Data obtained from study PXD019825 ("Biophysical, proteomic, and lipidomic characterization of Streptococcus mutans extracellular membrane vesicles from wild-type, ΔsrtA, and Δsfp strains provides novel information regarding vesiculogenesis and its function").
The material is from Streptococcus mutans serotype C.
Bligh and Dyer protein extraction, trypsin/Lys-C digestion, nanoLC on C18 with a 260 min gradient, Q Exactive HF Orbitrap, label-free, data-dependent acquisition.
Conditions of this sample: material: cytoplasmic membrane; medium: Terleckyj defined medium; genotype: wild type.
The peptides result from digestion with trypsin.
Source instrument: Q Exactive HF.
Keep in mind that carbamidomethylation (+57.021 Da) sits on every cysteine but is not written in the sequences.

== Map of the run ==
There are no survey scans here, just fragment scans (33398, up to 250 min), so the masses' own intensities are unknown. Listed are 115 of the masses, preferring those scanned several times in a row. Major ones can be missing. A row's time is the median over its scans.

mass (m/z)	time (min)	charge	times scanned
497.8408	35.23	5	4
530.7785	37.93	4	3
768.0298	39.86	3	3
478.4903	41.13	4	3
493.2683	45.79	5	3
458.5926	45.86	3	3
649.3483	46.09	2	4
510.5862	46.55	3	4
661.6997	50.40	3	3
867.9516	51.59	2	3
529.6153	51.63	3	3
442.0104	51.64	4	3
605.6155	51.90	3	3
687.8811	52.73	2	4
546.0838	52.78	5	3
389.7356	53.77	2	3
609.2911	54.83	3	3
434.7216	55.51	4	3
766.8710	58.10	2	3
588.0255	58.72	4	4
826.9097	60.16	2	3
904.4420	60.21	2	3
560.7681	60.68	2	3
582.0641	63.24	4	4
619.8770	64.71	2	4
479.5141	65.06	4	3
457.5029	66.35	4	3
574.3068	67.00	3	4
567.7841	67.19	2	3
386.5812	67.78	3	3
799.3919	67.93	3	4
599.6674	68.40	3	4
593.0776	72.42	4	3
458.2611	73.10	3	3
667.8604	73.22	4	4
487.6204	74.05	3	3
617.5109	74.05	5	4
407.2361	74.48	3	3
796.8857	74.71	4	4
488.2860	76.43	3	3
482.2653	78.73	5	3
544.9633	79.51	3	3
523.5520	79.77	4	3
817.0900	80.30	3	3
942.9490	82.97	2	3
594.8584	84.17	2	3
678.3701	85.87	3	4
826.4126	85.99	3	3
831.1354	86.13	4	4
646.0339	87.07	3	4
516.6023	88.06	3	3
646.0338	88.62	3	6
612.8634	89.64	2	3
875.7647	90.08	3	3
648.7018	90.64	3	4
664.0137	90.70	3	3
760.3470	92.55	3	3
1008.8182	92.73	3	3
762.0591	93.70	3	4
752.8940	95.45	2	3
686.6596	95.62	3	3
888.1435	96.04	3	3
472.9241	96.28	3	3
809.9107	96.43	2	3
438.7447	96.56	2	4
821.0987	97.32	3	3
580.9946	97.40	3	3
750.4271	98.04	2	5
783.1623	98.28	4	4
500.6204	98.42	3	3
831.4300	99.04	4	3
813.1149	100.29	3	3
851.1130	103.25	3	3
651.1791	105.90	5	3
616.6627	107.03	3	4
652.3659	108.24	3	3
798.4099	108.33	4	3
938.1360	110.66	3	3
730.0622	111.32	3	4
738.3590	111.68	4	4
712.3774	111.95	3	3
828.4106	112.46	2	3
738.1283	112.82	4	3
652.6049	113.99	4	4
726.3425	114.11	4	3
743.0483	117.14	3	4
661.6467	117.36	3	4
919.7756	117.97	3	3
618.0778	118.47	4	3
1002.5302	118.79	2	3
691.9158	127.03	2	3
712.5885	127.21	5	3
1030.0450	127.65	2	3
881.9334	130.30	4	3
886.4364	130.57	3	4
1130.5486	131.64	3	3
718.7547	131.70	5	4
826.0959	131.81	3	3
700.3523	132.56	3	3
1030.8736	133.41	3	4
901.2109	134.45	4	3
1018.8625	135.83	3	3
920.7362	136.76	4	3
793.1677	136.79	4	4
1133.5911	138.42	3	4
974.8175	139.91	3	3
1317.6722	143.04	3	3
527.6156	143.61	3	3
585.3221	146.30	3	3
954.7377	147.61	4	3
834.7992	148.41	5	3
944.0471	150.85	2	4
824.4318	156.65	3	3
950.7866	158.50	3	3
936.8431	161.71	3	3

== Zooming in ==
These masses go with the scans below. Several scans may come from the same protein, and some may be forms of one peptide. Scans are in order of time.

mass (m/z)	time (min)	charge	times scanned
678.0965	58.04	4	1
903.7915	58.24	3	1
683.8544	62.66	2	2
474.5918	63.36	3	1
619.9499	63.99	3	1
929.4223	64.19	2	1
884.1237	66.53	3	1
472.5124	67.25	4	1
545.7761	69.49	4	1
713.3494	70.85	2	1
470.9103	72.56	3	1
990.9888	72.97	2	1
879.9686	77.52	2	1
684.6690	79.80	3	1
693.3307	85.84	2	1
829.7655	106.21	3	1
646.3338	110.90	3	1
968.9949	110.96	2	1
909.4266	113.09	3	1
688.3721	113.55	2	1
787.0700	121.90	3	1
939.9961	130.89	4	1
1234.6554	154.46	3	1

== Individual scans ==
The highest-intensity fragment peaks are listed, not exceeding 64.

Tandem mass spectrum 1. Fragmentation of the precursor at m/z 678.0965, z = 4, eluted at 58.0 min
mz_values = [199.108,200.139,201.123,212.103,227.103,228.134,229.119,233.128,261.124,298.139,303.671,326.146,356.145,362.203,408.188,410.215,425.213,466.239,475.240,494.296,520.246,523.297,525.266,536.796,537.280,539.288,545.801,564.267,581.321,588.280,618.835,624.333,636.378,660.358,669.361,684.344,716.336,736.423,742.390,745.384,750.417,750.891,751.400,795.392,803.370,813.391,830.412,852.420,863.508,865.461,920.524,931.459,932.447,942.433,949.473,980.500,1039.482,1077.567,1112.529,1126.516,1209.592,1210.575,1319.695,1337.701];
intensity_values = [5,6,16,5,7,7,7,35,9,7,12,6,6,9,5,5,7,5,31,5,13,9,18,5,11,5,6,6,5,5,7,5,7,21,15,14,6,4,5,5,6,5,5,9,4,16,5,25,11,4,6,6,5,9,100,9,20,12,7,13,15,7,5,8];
Ranking:
1. KSGHIINIGSTAGTYPYPGGNVYGASK	99%
Protein: Oxidoreductase, short-chain dehydrogenase/reductase (SMU_1040c, Q8DUA3)
Annotation:
ion	m/z
b(2)-NH3	199.108
int. IN-CO	200.139
int. PGG	212.103
int. IN	228.134
int. YP-CO	233.128
int. YP	261.124
y(6)-H2O++	303.671
int. PGGN	326.146
y(4)	362.203
b(4)	410.215
int. PGGNV	425.213
y(10)-H2O++	466.239
y(10)++	475.240
b(5)	523.297
y(5)	525.266
b(11)-H2O++	545.801
b(12)-H2O++	581.321
int. PGGNVY	588.280
b(13)++	618.835
y(6)	624.333
b(6)	636.378
b(14)-H2O++	660.358
b(14)++	669.361
b(15)-NH3++	742.390
b(7)	750.417
b(15)++	750.891
y(8)	795.392
y(9)	852.420
b(8)	863.508
b(9)	920.524
y(10)-H2O	931.459
y(10)-NH3	932.447
y(10)	949.473
y(11)	1112.529
y(12)	1209.592
y(24)-NH3++	1210.575
b(14)-H2O	1319.695
b(14)	1337.701
Probably mixed in: EVSPEEFAQYR [z=2] - b(2) 229.119, y(4) 537.280, y(5) 684.344, y(6) 813.391, y(7) 942.433, y(8) 1039.482, y(9) 1126.516

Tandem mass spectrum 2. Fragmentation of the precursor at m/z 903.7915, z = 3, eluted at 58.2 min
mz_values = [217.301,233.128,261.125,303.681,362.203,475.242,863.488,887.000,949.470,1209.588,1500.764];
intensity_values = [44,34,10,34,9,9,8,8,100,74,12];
Same neutral mass as scan 1, at another charge and at about the same time. The peaks in common include that scan's y(4), y(10), y(10)++ and y(12).
Ranking:
1. KSGHIINIGSTAGTYPYPGGNVYGASK	60%
Protein: Oxidoreductase, short-chain dehydrogenase/reductase (SMU_1040c, Q8DUA3), if the peptide is right
Annotation:
ion	m/z
int. YP-CO	233.128
int. YP	261.125
y(4)	362.203
y(10)++	475.242
y(10)	949.470
y(12)	1209.588
b(15)	1500.764

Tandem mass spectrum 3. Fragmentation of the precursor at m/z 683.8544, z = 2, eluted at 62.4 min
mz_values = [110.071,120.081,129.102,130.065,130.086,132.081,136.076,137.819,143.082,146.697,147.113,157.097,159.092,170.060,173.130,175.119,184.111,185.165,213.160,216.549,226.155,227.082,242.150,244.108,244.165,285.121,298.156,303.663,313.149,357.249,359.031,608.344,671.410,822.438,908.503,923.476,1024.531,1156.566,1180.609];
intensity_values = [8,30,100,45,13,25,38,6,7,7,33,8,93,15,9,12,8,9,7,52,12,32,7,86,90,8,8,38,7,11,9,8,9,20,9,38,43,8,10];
Ranking:
1. WGVTTSQSYLPK	99%
Protein: ATP-binding cassette domain-containing protein (IGS65_007565, A0AAX1K2G8)
Annotation:
ion	m/z
y(1)-H2O	129.102
y(1)-NH3	130.086
Imm-Y	136.076
y(1)	147.113
int. GV	157.097
Imm-W	159.092
y(2)-H2O	226.155
b(2)	244.108
y(2)	244.165
y(3)	357.249
y(7)	822.438
y(8)	923.476
y(9)	1024.531

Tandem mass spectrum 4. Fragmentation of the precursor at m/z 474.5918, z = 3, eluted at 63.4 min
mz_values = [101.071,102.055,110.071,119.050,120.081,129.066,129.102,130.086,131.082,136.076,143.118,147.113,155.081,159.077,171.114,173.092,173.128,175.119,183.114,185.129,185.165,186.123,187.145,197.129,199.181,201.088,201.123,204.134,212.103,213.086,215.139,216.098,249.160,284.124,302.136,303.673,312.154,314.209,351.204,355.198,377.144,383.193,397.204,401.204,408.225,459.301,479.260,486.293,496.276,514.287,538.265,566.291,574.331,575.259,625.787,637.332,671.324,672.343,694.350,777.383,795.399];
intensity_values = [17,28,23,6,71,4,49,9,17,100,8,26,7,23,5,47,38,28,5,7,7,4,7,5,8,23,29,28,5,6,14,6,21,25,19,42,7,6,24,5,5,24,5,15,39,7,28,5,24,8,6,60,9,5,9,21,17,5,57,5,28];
Ranking:
1. AETVLITGASAGFGK	99%
Protein: Oxidoreductase, short-chain dehydrogenase/reductase (SMU_1040c, Q8DUA3)
Annotation:
ion	m/z
int. GA-CO	101.071
Imm-E	102.055
Imm-F	120.081
int. GA	129.066
y(1)-H2O	129.102
y(1)-NH3	130.086
int. TG-CO	131.082
y(1)	147.113
int. TG	159.077
a(2)	173.092
int. TV-CO	173.128
int. TV-H2O	183.114
y(2)-H2O	186.123
int. IT-CO	187.145
int. IT-H2O	197.129
b(2)	201.088
int. TV	201.123
y(2)	204.134
int. IT	215.139
int. GAS	216.098
b(3)-H2O	284.124
b(3)	302.136
int. TVL	314.209
y(3)	351.204
b(4)-H2O	383.193
b(4)	401.204
y(4)	408.225
y(5)	479.260
a(5)	486.293
b(5)-H2O	496.276
b(5)	514.287
y(6)	566.291
y(7)	637.332
y(8)	694.350
y(9)-H2O	777.383
y(9)	795.399

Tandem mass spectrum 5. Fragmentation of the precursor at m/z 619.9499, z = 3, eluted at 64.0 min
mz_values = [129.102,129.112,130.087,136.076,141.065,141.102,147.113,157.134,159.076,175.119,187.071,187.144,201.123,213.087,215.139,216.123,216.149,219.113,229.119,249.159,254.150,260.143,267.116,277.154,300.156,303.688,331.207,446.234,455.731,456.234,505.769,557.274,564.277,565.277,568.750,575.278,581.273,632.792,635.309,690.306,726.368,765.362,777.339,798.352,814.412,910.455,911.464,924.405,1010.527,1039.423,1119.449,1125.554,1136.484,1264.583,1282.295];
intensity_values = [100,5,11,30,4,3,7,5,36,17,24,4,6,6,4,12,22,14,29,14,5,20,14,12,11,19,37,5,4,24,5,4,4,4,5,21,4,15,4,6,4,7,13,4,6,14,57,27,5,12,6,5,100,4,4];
Ranking:
1. DAIYMKPDFSDEDGVR	99%
Protein: ATP-binding cassette domain-containing protein (IGS65_007565, A0AAX1K2G8)
Annotation:
ion	m/z
Imm-R	129.112
Imm-Y	136.076
a(2)	159.076
y(1)	175.119
b(2)	187.071
int. PD	213.087
int. IY-CO	249.159
int. MK	260.143
int. IY	277.154
b(3)	300.156
y(3)	331.207
y(4)	446.234
y(5)-H2O	557.274
y(10)++	568.750
y(5)	575.278
y(11)++	632.792
y(6)	690.306
y(7)	777.339
y(8)	924.405
y(9)	1039.423
y(10)-NH3	1119.449
y(10)	1136.484
y(11)	1264.583

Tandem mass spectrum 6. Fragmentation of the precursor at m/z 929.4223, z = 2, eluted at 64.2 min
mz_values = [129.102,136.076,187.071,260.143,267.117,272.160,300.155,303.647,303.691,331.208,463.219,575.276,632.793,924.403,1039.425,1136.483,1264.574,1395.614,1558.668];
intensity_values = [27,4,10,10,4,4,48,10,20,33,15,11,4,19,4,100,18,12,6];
Same neutral mass as scan 5, at another charge and at about the same time. Shared peaks include scan 5's b(3), y(3), y(5), y(8), y(9), y(10), y(11) and y(11)++.
Ranking:
1. DAIYMKPDFSDEDGVR	99%
Protein: ATP-binding cassette domain-containing protein (IGS65_007565, A0AAX1K2G8)
Annotation:
ion	m/z
Imm-Y	136.076
b(2)	187.071
int. MK	260.143
a(3)	272.160
b(3)	300.155
y(3)	331.208
b(4)	463.219
y(5)	575.276
y(11)++	632.793
y(8)	924.403
y(9)	1039.425
y(10)	1136.483
y(11)	1264.574
y(12)	1395.614
y(13)	1558.668

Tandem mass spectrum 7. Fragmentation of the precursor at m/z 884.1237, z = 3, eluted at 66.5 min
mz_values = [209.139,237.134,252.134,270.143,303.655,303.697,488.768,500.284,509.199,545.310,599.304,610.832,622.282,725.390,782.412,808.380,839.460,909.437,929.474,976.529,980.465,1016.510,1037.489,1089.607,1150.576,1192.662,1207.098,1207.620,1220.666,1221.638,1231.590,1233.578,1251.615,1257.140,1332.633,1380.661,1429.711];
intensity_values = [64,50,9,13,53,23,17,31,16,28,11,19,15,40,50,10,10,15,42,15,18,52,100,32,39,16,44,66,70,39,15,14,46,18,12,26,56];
Ranking:
1. HVNINRIEIMPTSQSFGPQPVER at M+1	99%
Protein: Oxidoreductase, short-chain dehydrogenase/reductase (SMU_1040c, Q8DUA3)
Annotation:
ion	m/z
a(2)	209.139
b(2)	237.134
b(8)++	488.768
y(4)	500.284
b(9)++	545.310
b(10)++	610.832
y(6)	725.390
y(7)	782.412
y(8)	929.474
b(8)	976.529
y(9)	1016.510
b(9)	1089.607
a(10)	1192.662
y(21)++	1207.098
b(10)	1220.666
y(11)	1231.590
y(12)	1332.633
y(13)	1429.711

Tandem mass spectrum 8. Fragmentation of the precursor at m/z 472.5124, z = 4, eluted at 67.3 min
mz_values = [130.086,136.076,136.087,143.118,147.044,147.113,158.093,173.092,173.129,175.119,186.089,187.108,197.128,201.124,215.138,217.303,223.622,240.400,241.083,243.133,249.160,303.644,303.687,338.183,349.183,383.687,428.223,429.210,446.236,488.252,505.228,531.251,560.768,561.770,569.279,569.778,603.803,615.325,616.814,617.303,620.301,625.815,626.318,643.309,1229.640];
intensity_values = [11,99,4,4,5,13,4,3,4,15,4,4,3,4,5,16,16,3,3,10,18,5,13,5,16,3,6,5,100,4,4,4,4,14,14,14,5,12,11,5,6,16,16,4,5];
Ranking:
1. KMLDKIELEEIVPSSR	90%
Protein: ATP-binding cassette domain-containing protein (IGS65_007565, A0AAX1K2G8)
Annotation:
ion	m/z
y(1)-NH3	158.093
y(1)	175.119
y(4)++	223.622
y(3)	349.183
y(4)-H2O	428.223
y(4)-NH3	429.210
y(4)	446.236
b(4)	488.252
b(10)++	615.325
b(10)	1229.640

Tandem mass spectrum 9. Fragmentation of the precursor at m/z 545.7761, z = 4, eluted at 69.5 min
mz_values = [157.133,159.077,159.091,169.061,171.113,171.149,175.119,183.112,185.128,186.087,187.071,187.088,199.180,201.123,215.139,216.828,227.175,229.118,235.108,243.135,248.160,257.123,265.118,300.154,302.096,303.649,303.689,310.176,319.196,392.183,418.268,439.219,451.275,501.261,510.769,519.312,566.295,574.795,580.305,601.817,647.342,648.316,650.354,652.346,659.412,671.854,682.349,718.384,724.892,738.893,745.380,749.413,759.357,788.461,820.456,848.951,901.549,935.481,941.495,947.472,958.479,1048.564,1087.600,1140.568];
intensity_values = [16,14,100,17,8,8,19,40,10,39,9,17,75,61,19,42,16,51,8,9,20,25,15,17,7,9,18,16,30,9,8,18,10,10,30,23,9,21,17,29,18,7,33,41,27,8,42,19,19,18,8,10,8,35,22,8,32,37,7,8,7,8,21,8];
Ranking:
1. EVVEYAWTDGELEDLRKK	90%
Protein: DNA topoisomerase 4 subunit B (parE, A0AAX1K4A9)
Annotation:
ion	m/z
Imm-W	159.091
a(2)	201.123
b(2)	229.118
int. GEL	300.154
int. DGE	302.096
b(3)-H2O	310.176
int. VEY	392.183
b(4)-H2O	439.219
y(7)++	451.275
y(10)++	601.817
y(11)++	652.346
y(5)	659.412
y(12)++	745.380
y(6)	788.461
y(7)	901.549
y(9)	1087.600

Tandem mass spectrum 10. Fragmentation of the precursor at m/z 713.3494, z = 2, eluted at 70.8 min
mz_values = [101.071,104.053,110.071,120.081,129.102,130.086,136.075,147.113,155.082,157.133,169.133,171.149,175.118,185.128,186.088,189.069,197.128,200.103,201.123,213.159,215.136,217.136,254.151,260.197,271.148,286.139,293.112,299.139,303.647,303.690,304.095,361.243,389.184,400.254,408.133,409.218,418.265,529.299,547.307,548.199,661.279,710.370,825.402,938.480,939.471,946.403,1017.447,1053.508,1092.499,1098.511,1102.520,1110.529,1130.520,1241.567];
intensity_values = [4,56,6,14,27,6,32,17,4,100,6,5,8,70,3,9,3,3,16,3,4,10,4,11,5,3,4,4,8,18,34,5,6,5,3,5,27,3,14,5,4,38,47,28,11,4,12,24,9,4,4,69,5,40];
Ranking:
1. ALMGDIDYEGTIK	99%
Protein: ATP-binding cassette domain-containing protein (IGS65_007565, A0AAX1K2G8)
Annotation:
ion	m/z
Imm-M	104.053
y(1)-H2O	129.102
y(1)-NH3	130.086
Imm-Y	136.075
y(1)	147.113
a(2)	157.133
b(2)	185.128
int. MG	189.069
y(2)	260.197
int. GDI	286.139
int. YE	293.112
int. MGD	304.095
y(3)	361.243
y(4)-H2O	400.254
y(4)	418.265
y(5)-H2O	529.299
y(5)	547.307
y(6)	710.370
y(7)	825.402
y(8)	938.480
y(9)	1053.508
y(10)	1110.529
y(11)	1241.567

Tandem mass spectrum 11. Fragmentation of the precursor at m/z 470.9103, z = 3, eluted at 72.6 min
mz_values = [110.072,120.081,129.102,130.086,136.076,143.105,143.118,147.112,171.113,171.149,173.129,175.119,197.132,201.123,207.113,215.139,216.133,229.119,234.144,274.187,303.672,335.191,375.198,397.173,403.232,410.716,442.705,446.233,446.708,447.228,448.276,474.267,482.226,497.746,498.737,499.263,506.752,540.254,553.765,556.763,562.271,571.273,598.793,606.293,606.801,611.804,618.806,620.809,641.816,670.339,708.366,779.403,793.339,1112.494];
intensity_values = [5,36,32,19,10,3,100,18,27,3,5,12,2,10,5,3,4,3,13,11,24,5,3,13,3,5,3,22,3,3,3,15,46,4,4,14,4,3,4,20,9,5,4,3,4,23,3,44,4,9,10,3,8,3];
Ranking: no peptide assigned

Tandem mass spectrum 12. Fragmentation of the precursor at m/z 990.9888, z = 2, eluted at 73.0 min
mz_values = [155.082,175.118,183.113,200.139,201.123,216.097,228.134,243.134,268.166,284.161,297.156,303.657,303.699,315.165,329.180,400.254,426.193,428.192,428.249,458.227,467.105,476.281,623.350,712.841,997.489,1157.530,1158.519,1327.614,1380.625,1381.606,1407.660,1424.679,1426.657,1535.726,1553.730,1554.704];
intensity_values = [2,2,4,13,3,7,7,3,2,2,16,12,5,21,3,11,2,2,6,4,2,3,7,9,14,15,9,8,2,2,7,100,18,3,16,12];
Ranking:
1. VTNIEPGLCGSTEFSTIR	99%
Protein: Oxidoreductase, short-chain dehydrogenase/reductase (SMU_1040c, Q8DUA3)
Annotation:
ion	m/z
int. PG	155.082
y(1)	175.118
b(2)-H2O	183.113
int. NI-CO	200.139
b(2)	201.123
int. TN	216.097
int. NI	228.134
int. IE	243.134
int. PGL	268.166
b(3)-H2O	297.156
b(3)	315.165
int. TNI	329.180
a(4)	400.254
int. PGLC	428.192
b(4)	428.249
y(4)	476.281
y(5)	623.350
y(13)++	712.841
y(9)	997.489
y(10)	1157.530
y(12)	1327.614
y(13)-NH3	1407.660
y(13)	1424.679
y(14)	1553.730

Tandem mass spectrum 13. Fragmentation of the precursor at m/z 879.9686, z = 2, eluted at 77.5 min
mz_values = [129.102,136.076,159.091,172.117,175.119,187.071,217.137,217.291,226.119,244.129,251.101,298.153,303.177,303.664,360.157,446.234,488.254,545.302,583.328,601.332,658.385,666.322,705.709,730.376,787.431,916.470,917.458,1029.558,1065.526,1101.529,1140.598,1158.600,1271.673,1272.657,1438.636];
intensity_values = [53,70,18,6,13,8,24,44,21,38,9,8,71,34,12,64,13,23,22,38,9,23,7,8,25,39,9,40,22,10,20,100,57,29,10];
Compared with scan 8, this peptide measures about 128.10 Da lighter. Shared peaks include scan 8's y(1) and y(4). Moved by the same mass: that scan's b(4) to 360.157 (b(3) here), b(10) to 1101.529 (b(9) here).
Ranking:
1. MLDKIELEEIVPSSR	99%
Protein: ATP-binding cassette domain-containing protein (IGS65_007565, A0AAX1K2G8)
Annotation:
ion	m/z
y(1)	175.119
a(2)	217.137
int. DK	244.129
b(3)	360.157
y(4)	446.234
b(4)	488.254
y(5)	545.302
b(5)-H2O	583.328
b(5)	601.332
y(6)	658.385
b(6)	730.376
y(7)	787.431
y(8)	916.470
y(9)	1029.558
b(9)	1101.529
y(10)-H2O	1140.598
y(10)	1158.600
y(11)	1271.673

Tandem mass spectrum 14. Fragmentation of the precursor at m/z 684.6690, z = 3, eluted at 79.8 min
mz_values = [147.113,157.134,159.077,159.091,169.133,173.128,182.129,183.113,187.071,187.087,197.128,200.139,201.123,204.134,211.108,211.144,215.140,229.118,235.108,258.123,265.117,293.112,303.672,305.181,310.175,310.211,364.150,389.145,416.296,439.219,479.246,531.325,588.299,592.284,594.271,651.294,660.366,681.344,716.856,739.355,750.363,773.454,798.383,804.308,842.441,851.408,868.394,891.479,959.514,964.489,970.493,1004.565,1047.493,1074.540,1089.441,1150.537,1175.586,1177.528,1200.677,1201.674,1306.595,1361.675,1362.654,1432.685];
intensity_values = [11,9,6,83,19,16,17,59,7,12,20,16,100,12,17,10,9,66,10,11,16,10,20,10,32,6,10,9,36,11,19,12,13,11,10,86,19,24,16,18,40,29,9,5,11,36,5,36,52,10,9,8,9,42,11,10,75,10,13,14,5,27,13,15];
Against scan 9, the neutral mass is about 128.09 Da lighter. Shared peaks include that scan's b(2). Moved by the same mass, divided by the ion's charge: scan 9's y(5) to 531.325 (y(4) here), y(6) to 660.366 (y(5) here), y(7) to 773.454 (y(6) here), y(9) to 959.514 (y(8) here), y(11)++ to 588.299 (y(10)++ here).
Ranking:
1. EVVEYAWTDGELEDLRK	99%
Protein: DNA topoisomerase 4 subunit B (parE, A0AAX1K4A9)
Annotation:
ion	m/z
y(1)	147.113
int. GE-CO	159.077
Imm-W	159.091
int. GE	187.071
y(3)-NH3++	200.139
a(2)	201.123
b(2)-H2O	211.108
b(2)	229.118
int. YA	235.108
int. AW	258.123
int. EY-CO	265.117
int. EY	293.112
b(3)-H2O	310.175
int. EYA	364.150
y(3)	416.296
b(4)-H2O	439.219
y(4)	531.325
y(10)++	588.299
y(5)	660.366
y(11)++	681.344
y(12)++	716.856
y(6)	773.454
y(13)++	798.383
y(8)	959.514
y(9)	1074.540
y(10)	1175.586
y(11)	1361.675
Probably mixed in: SDWTQADVDALTVGDSSTGK [z=3] - y(2) 204.134, y(3) 305.181, b(3) 389.145, y(5) 479.246, y(6) 594.271, y(7) 651.294, y(8) 750.363, y(9) 851.408, y(10) 964.489, b(10) 1089.441

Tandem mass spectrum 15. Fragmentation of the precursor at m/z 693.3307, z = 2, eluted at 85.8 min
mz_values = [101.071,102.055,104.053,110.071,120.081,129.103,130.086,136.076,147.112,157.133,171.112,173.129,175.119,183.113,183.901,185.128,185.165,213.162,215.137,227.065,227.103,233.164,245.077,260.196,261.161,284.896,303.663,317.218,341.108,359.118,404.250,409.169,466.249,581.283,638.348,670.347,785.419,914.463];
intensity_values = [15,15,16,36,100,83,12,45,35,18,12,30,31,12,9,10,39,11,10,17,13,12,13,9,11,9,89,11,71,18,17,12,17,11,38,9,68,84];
Ranking:
1. EDNLEFSFSGLK	99%
Protein: tRNA N6-adenosine threonylcarbamoyltransferase (tsaD, Q8DVT0)
Annotation:
ion	m/z
a(1)	102.055
Imm-F	120.081
y(1)-H2O	129.103
y(1)-NH3	130.086
y(1)	147.112
int. GL	171.112
b(2)-H2O	227.065
b(2)	245.077
y(2)	260.196
y(3)	317.218
b(3)-H2O	341.108
b(3)	359.118
y(4)	404.250
y(6)	638.348
y(7)	785.419
y(8)	914.463

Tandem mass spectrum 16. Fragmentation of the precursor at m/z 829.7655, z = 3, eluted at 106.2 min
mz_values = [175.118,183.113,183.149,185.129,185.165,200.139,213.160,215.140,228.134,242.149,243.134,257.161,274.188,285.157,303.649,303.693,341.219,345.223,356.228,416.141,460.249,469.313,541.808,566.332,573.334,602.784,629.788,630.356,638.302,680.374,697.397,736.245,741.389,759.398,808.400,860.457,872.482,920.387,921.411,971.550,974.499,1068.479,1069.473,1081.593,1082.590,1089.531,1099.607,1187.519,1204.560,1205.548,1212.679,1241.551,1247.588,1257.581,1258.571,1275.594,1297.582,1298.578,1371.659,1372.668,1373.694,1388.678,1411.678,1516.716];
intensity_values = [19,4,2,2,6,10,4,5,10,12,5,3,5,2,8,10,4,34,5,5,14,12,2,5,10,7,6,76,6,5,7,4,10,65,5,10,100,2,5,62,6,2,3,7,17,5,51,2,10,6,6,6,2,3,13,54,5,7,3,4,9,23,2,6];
Ranking:
1. KININNYNDDAIQVLEGLDAVR	99%
Protein: DNA topoisomerase 4 subunit B (parE, A0AAX1K4A9)
Annotation:
ion	m/z
y(1)	175.118
int. AI	185.129
int. VL-CO	185.165
int. IN-CO	200.139
int. VL	213.160
int. LE-CO	215.140
int. IN	228.134
int. IQ	242.149
int. LE	243.134
y(2)-NH3	257.161
y(2)	274.188
int. INI	341.219
y(3)	345.223
b(3)	356.228
int. NDDA	416.141
y(4)	460.249
b(4)	469.313
b(5)-NH3	566.332
y(5)	573.334
b(10)++	602.784
b(11)-NH3++	629.788
y(6)	630.356
b(11)++	638.302
b(6)-NH3	680.374
b(6)	697.397
y(7)-H2O	741.389
y(7)	759.398
b(14)++	808.400
b(7)	860.457
y(8)	872.482
y(9)	971.550
b(8)	974.499
y(10)-H2O	1081.593
y(10)-NH3	1082.590
b(9)	1089.531
y(10)	1099.607
b(10)	1204.560
b(11)-H2O	1257.581
b(11)-NH3	1258.571
b(11)	1275.594
b(12)-NH3	1371.659
b(12)	1388.678

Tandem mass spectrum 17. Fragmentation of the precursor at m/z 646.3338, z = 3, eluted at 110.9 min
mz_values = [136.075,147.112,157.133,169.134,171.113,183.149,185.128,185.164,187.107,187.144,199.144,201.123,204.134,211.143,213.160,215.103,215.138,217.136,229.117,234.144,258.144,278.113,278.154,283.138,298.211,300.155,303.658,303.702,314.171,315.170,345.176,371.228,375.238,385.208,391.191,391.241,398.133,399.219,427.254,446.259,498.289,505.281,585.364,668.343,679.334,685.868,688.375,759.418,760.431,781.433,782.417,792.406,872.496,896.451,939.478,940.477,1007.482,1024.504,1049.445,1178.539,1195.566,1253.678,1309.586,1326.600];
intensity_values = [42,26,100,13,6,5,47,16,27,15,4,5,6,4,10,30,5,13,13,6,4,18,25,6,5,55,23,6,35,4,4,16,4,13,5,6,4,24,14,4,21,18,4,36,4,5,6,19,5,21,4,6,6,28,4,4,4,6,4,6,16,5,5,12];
Ranking:
1. AIDVVIMGNQDLYNIMK	99%
Protein: ATP-binding cassette domain-containing protein (IGS65_007565, A0AAX1K2G8)
Annotation:
ion	m/z
Imm-Y	136.075
y(1)	147.112
a(2)	157.133
b(2)	185.128
int. VI-CO	185.164
int. DV-CO	187.107
int. VV	199.144
int. ID-CO	201.123
int. VI	213.160
int. DV	215.103
int. ID	229.117
int. YN	278.113
y(2)	278.154
b(3)	300.155
int. DVV	314.171
a(4)	371.228
y(3)	391.241
b(4)	399.219
int. IDVV	427.254
b(5)	498.289
y(4)	505.281
y(5)	668.343
y(6)	781.433
y(7)	896.451
y(8)-NH3	1007.482
y(8)	1024.504
y(10)-NH3	1178.539
y(10)	1195.566
y(11)-NH3	1309.586
y(11)	1326.600

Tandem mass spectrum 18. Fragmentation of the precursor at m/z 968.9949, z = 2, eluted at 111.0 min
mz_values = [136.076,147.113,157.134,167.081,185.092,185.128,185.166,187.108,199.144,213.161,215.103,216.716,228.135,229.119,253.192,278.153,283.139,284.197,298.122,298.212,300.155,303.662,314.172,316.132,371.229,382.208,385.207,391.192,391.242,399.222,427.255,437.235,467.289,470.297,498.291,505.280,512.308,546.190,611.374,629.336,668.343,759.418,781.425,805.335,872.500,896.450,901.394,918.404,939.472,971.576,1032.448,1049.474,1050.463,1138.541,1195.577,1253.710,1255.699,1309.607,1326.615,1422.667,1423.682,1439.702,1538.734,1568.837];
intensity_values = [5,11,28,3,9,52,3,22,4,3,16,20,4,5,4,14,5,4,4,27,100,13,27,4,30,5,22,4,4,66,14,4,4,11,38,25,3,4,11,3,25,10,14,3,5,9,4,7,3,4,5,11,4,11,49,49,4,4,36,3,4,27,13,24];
The same neutral mass as scan 17, at another charge and at about the same time. Shared peaks include scan 17's y(2), y(3), y(4), y(5), y(6), y(7), y(10) and y(11).
Ranking:
1. AIDVVIMGNQDLYNIMK	99%
Protein: ATP-binding cassette domain-containing protein (IGS65_007565, A0AAX1K2G8)
Annotation:
ion	m/z
Imm-Y	136.076
y(1)	147.113
a(2)	157.134
b(2)	185.128
int. VI-CO	185.166
int. DV-CO	187.108
int. VV	199.144
int. VI	213.161
int. DV	215.103
int. NI	228.135
int. ID	229.119
y(2)	278.153
b(3)	300.155
int. DVV	314.172
a(4)	371.229
y(3)	391.242
b(4)	399.222
int. IDVV	427.255
a(5)	470.297
b(5)	498.291
y(4)	505.280
b(6)	611.374
y(5)	668.343
y(6)	781.425
y(7)	896.450
y(9)	1138.541
y(10)	1195.577
y(11)	1326.615
y(12)-NH3	1422.667
y(12)-NH3 isotope	1423.682
y(12)	1439.702
Probably mixed in: LALAPSMPGQVIALELGEK [z=2] - b(3) 298.212, y(7) 759.418, y(9) 971.576, y(12) 1253.710, y(15) 1568.837

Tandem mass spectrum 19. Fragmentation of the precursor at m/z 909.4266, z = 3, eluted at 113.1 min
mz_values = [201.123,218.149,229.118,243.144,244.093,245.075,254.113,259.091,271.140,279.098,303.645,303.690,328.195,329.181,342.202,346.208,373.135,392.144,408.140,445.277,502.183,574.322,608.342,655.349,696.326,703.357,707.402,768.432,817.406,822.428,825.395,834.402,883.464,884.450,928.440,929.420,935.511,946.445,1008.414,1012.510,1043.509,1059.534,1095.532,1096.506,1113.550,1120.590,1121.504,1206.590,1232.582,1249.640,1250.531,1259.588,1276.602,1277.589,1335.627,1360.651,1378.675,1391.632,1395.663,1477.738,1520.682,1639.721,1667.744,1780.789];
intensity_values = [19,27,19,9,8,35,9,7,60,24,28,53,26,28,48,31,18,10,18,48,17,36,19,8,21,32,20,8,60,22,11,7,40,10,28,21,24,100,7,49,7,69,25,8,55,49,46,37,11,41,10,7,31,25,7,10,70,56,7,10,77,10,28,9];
Ranking:
1. NGVIDRIDETYDEFLENEEVQAK	90%
Protein: ATP-binding cassette domain-containing protein (IGS65_007565, A0AAX1K2G8)
Annotation:
ion	m/z
y(2)-NH3	201.123
y(2)	218.149
a(3)	243.144
int. EN	244.093
int. DE	245.075
b(3)-NH3	254.113
int. EE	259.091
b(3)	271.140
int. YD	279.098
y(3)-H2O	328.195
y(3)-NH3	329.181
y(3)	346.208
int. ENE	373.135
int. DEF	392.144
int. YDE	408.140
y(4)	445.277
y(5)	574.322
b(6)	655.349
b(12)++	696.326
y(6)	703.357
b(7)	768.432
y(7)	817.406
b(8)	883.464
y(8)-H2O	928.440
y(8)-NH3	929.420
y(8)	946.445
b(9)	1012.510
y(9)	1059.534
b(10)-H2O	1095.532
b(10)-NH3	1096.506
b(10)	1113.550
y(10)	1206.590
b(11)-NH3	1259.588
b(11)	1276.602
y(11)	1335.627
b(12)	1391.632
b(13)	1520.682
b(14)	1667.744
Probably mixed in: LDLVEEGQLDVFNSLK [z=2] - b(2) 229.118, b(3) 342.202, y(5) 608.342, y(6) 707.402, y(7) 822.428, y(8) 935.511, y(10) 1120.590, y(11) 1249.640, y(12) 1378.675

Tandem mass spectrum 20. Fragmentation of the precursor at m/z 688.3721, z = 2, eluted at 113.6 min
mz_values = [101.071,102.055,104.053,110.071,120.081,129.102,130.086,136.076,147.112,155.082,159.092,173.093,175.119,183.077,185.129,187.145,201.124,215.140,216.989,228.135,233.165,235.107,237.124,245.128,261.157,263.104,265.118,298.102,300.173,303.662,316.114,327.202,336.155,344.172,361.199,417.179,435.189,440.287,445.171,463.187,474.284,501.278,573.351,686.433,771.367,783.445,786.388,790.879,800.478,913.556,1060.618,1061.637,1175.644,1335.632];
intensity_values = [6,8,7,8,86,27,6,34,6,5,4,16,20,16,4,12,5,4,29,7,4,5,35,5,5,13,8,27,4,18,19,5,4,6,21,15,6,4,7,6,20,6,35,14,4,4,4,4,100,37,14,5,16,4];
Ranking:
1. EADFINIVIWR	99%
Protein: Single-stranded DNA-binding protein (ssb, Q8DSD8)
Annotation:
ion	m/z
a(1)	102.055
Imm-F	120.081
Imm-W	159.092
a(2)	173.093
y(1)	175.119
b(2)-H2O	183.077
int. IN	228.135
int. DF-CO	235.107
int. DF	263.104
b(3)-H2O	298.102
int. IW	300.173
b(3)	316.114
int. NIV	327.202
y(2)-NH3	344.172
y(2)	361.199
a(4)	435.189
int. INIV	440.287
b(4)-H2O	445.171
b(4)	463.187
y(3)	474.284
y(4)	573.351
y(5)	686.433
y(6)-NH3	783.445
y(6)	800.478
y(7)	913.556
y(8)	1060.618
y(9)	1175.644

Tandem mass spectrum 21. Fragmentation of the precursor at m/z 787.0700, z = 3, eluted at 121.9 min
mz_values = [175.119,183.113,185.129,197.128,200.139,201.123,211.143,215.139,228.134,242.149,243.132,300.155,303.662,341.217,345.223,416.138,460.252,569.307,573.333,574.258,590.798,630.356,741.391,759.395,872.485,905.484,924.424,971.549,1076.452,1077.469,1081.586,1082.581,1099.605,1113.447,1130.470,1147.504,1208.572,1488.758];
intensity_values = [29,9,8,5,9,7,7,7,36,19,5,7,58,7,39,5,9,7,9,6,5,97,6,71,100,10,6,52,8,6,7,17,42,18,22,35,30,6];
Against scan 16, the neutral mass is about 128.09 Da lighter. The peaks in common include scan 16's y(3), y(4), y(5), y(6), y(7), y(8), y(9) and y(10). Shifted by that mass: that scan's b(4) to 341.217 (b(3) here), b(6) to 569.307 (b(5) here), b(10) to 1076.452 (b(9) here), b(11) to 1147.504 (b(10) here).
Ranking:
1. ININNYNDDAIQVLEGLDAVR	99%
Protein: DNA topoisomerase 4 subunit B (parE, A0AAX1K4A9)
Annotation:
ion	m/z
y(1)	175.119
int. AI	185.129
a(2)	200.139
int. LE-CO	215.139
b(2)	228.134
int. IQ	242.149
int. LE	243.132
int. DAI	300.155
b(3)	341.217
y(3)	345.223
int. NDDA	416.138
y(4)	460.252
b(5)	569.307
y(5)	573.333
y(6)	630.356
y(7)-H2O	741.391
y(7)	759.395
y(8)	872.485
y(9)	971.549
b(9)	1076.452
y(10)-H2O	1081.586
y(10)-NH3	1082.581
y(10)	1099.605
b(10)-NH3	1130.470
b(10)	1147.504

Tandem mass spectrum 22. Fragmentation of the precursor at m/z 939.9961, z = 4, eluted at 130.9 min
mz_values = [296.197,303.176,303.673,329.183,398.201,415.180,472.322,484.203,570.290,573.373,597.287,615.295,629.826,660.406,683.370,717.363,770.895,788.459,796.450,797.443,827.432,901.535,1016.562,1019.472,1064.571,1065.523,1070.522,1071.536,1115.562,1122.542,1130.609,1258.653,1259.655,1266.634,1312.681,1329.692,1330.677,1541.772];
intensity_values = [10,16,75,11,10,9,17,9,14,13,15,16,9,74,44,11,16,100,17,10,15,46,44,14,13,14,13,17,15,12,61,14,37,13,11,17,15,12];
Ranking:
1. IDGESILDNISFTLNPGDKTAIIAQNDIQSTALIR	90%
Protein: ATP-binding cassette domain-containing protein (IGS65_007565, A0AAX1K2G8)
Annotation:
ion	m/z
int. PGDK	398.201
b(4)	415.180
y(4)	472.322
b(5)-H2O	484.203
y(5)	573.373
b(6)-H2O	597.287
b(6)	615.295
y(11)++	629.826
y(6)	660.406
y(7)	788.459
y(8)	901.535
y(9)	1016.562
b(10)	1070.522
y(10)	1130.609
y(11)	1258.653
y(12)-NH3	1312.681
y(12)	1329.692

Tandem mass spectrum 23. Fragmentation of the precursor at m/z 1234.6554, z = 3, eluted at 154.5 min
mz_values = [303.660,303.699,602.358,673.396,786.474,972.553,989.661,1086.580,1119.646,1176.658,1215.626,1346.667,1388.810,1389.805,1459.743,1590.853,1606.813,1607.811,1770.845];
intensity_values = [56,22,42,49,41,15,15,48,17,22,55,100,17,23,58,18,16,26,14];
Ranking:
1. LGSPLARPIVDGLVSDQLTYFLMENGELASNLIR	90%
Protein: DNA topoisomerase 4 subunit B (parE, A0AAX1K4A9)
Annotation:
ion	m/z
y(5)	602.358
y(6)	673.396
y(7)	786.474
y(9)	972.553
y(10)	1086.580
b(11)	1119.646
b(12)	1176.658
y(11)	1215.626
y(12)	1346.667
b(14)	1388.810
b(14) isotope	1389.805
y(13)	1459.743
b(16)	1590.853
y(14)	1606.813
y(14) isotope	1607.811

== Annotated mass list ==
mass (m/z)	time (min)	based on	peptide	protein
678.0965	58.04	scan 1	KSGHIINIGSTAGTYPYPGGNVYGASK	Oxidoreductase, short-chain dehydrogenase/reductase (Q8DUA3)
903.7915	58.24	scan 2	KSGHIINIGSTAGTYPYPGGNVYGASK (uncertain)	Oxidoreductase, short-chain dehydrogenase/reductase (Q8DUA3), if the peptide is right
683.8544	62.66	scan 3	WGVTTSQSYLPK	ATP-binding cassette domain-containing protein (A0AAX1K2G8)
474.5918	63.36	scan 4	AETVLITGASAGFGK	Oxidoreductase, short-chain dehydrogenase/reductase (Q8DUA3)
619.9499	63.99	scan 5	DAIYMKPDFSDEDGVR	ATP-binding cassette domain-containing protein (A0AAX1K2G8)
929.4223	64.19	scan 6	DAIYMKPDFSDEDGVR	ATP-binding cassette domain-containing protein (A0AAX1K2G8)
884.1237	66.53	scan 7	HVNINRIEIMPTSQSFGPQPVER at M+1	Oxidoreductase, short-chain dehydrogenase/reductase (Q8DUA3)
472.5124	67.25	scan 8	KMLDKIELEEIVPSSR	ATP-binding cassette domain-containing protein (A0AAX1K2G8)
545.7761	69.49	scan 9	EVVEYAWTDGELEDLRKK	parE
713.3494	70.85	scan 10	ALMGDIDYEGTIK	ATP-binding cassette domain-containing protein (A0AAX1K2G8)
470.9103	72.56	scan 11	unlabelled	-
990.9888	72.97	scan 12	VTNIEPGLCGSTEFSTIR	Oxidoreductase, short-chain dehydrogenase/reductase (Q8DUA3)
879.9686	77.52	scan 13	MLDKIELEEIVPSSR	ATP-binding cassette domain-containing protein (A0AAX1K2G8)
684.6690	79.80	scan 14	EVVEYAWTDGELEDLRK	parE
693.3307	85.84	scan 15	EDNLEFSFSGLK	tsaD
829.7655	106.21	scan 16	KININNYNDDAIQVLEGLDAVR	parE
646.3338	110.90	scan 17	AIDVVIMGNQDLYNIMK	ATP-binding cassette domain-containing protein (A0AAX1K2G8)
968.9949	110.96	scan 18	AIDVVIMGNQDLYNIMK	ATP-binding cassette domain-containing protein (A0AAX1K2G8)
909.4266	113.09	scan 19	NGVIDRIDETYDEFLENEEVQAK	ATP-binding cassette domain-containing protein (A0AAX1K2G8)
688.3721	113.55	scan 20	EADFINIVIWR	ssb
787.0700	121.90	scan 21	ININNYNDDAIQVLEGLDAVR	parE
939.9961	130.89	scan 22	IDGESILDNISFTLNPGDKTAIIAQNDIQSTALIR	ATP-binding cassette domain-containing protein (A0AAX1K2G8)
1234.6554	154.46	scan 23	LGSPLARPIVDGLVSDQLTYFLMENGELASNLIR	parE

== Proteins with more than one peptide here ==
- Scans 1, 4, 7 and 12: 4 peptides of Oxidoreductase, short-chain dehydrogenase/reductase (SMU_1040c, Q8DUA3). These scans cover residues 2-16, 127-153, 174-191 and 227-249 of its 251 residues. Scan 2 may belong here too.
- Scans 3, 5, 6, 8, 10, 13, 17, 18, 19 and 22: 8 peptides of ATP-binding cassette domain-containing protein (IGS65_007565, A0AAX1K2G8). These scans cover residues 81-97, 100-115, 287-302, 329-388 and 511-533 of its 539 residues.
- Scans 9, 14, 16, 21 and 23: 5 peptides of DNA topoisomerase 4 subunit B (parE, A0AAX1K4A9). These scans cover residues 5-26, 349-382 and 555-572 of its 649 residues.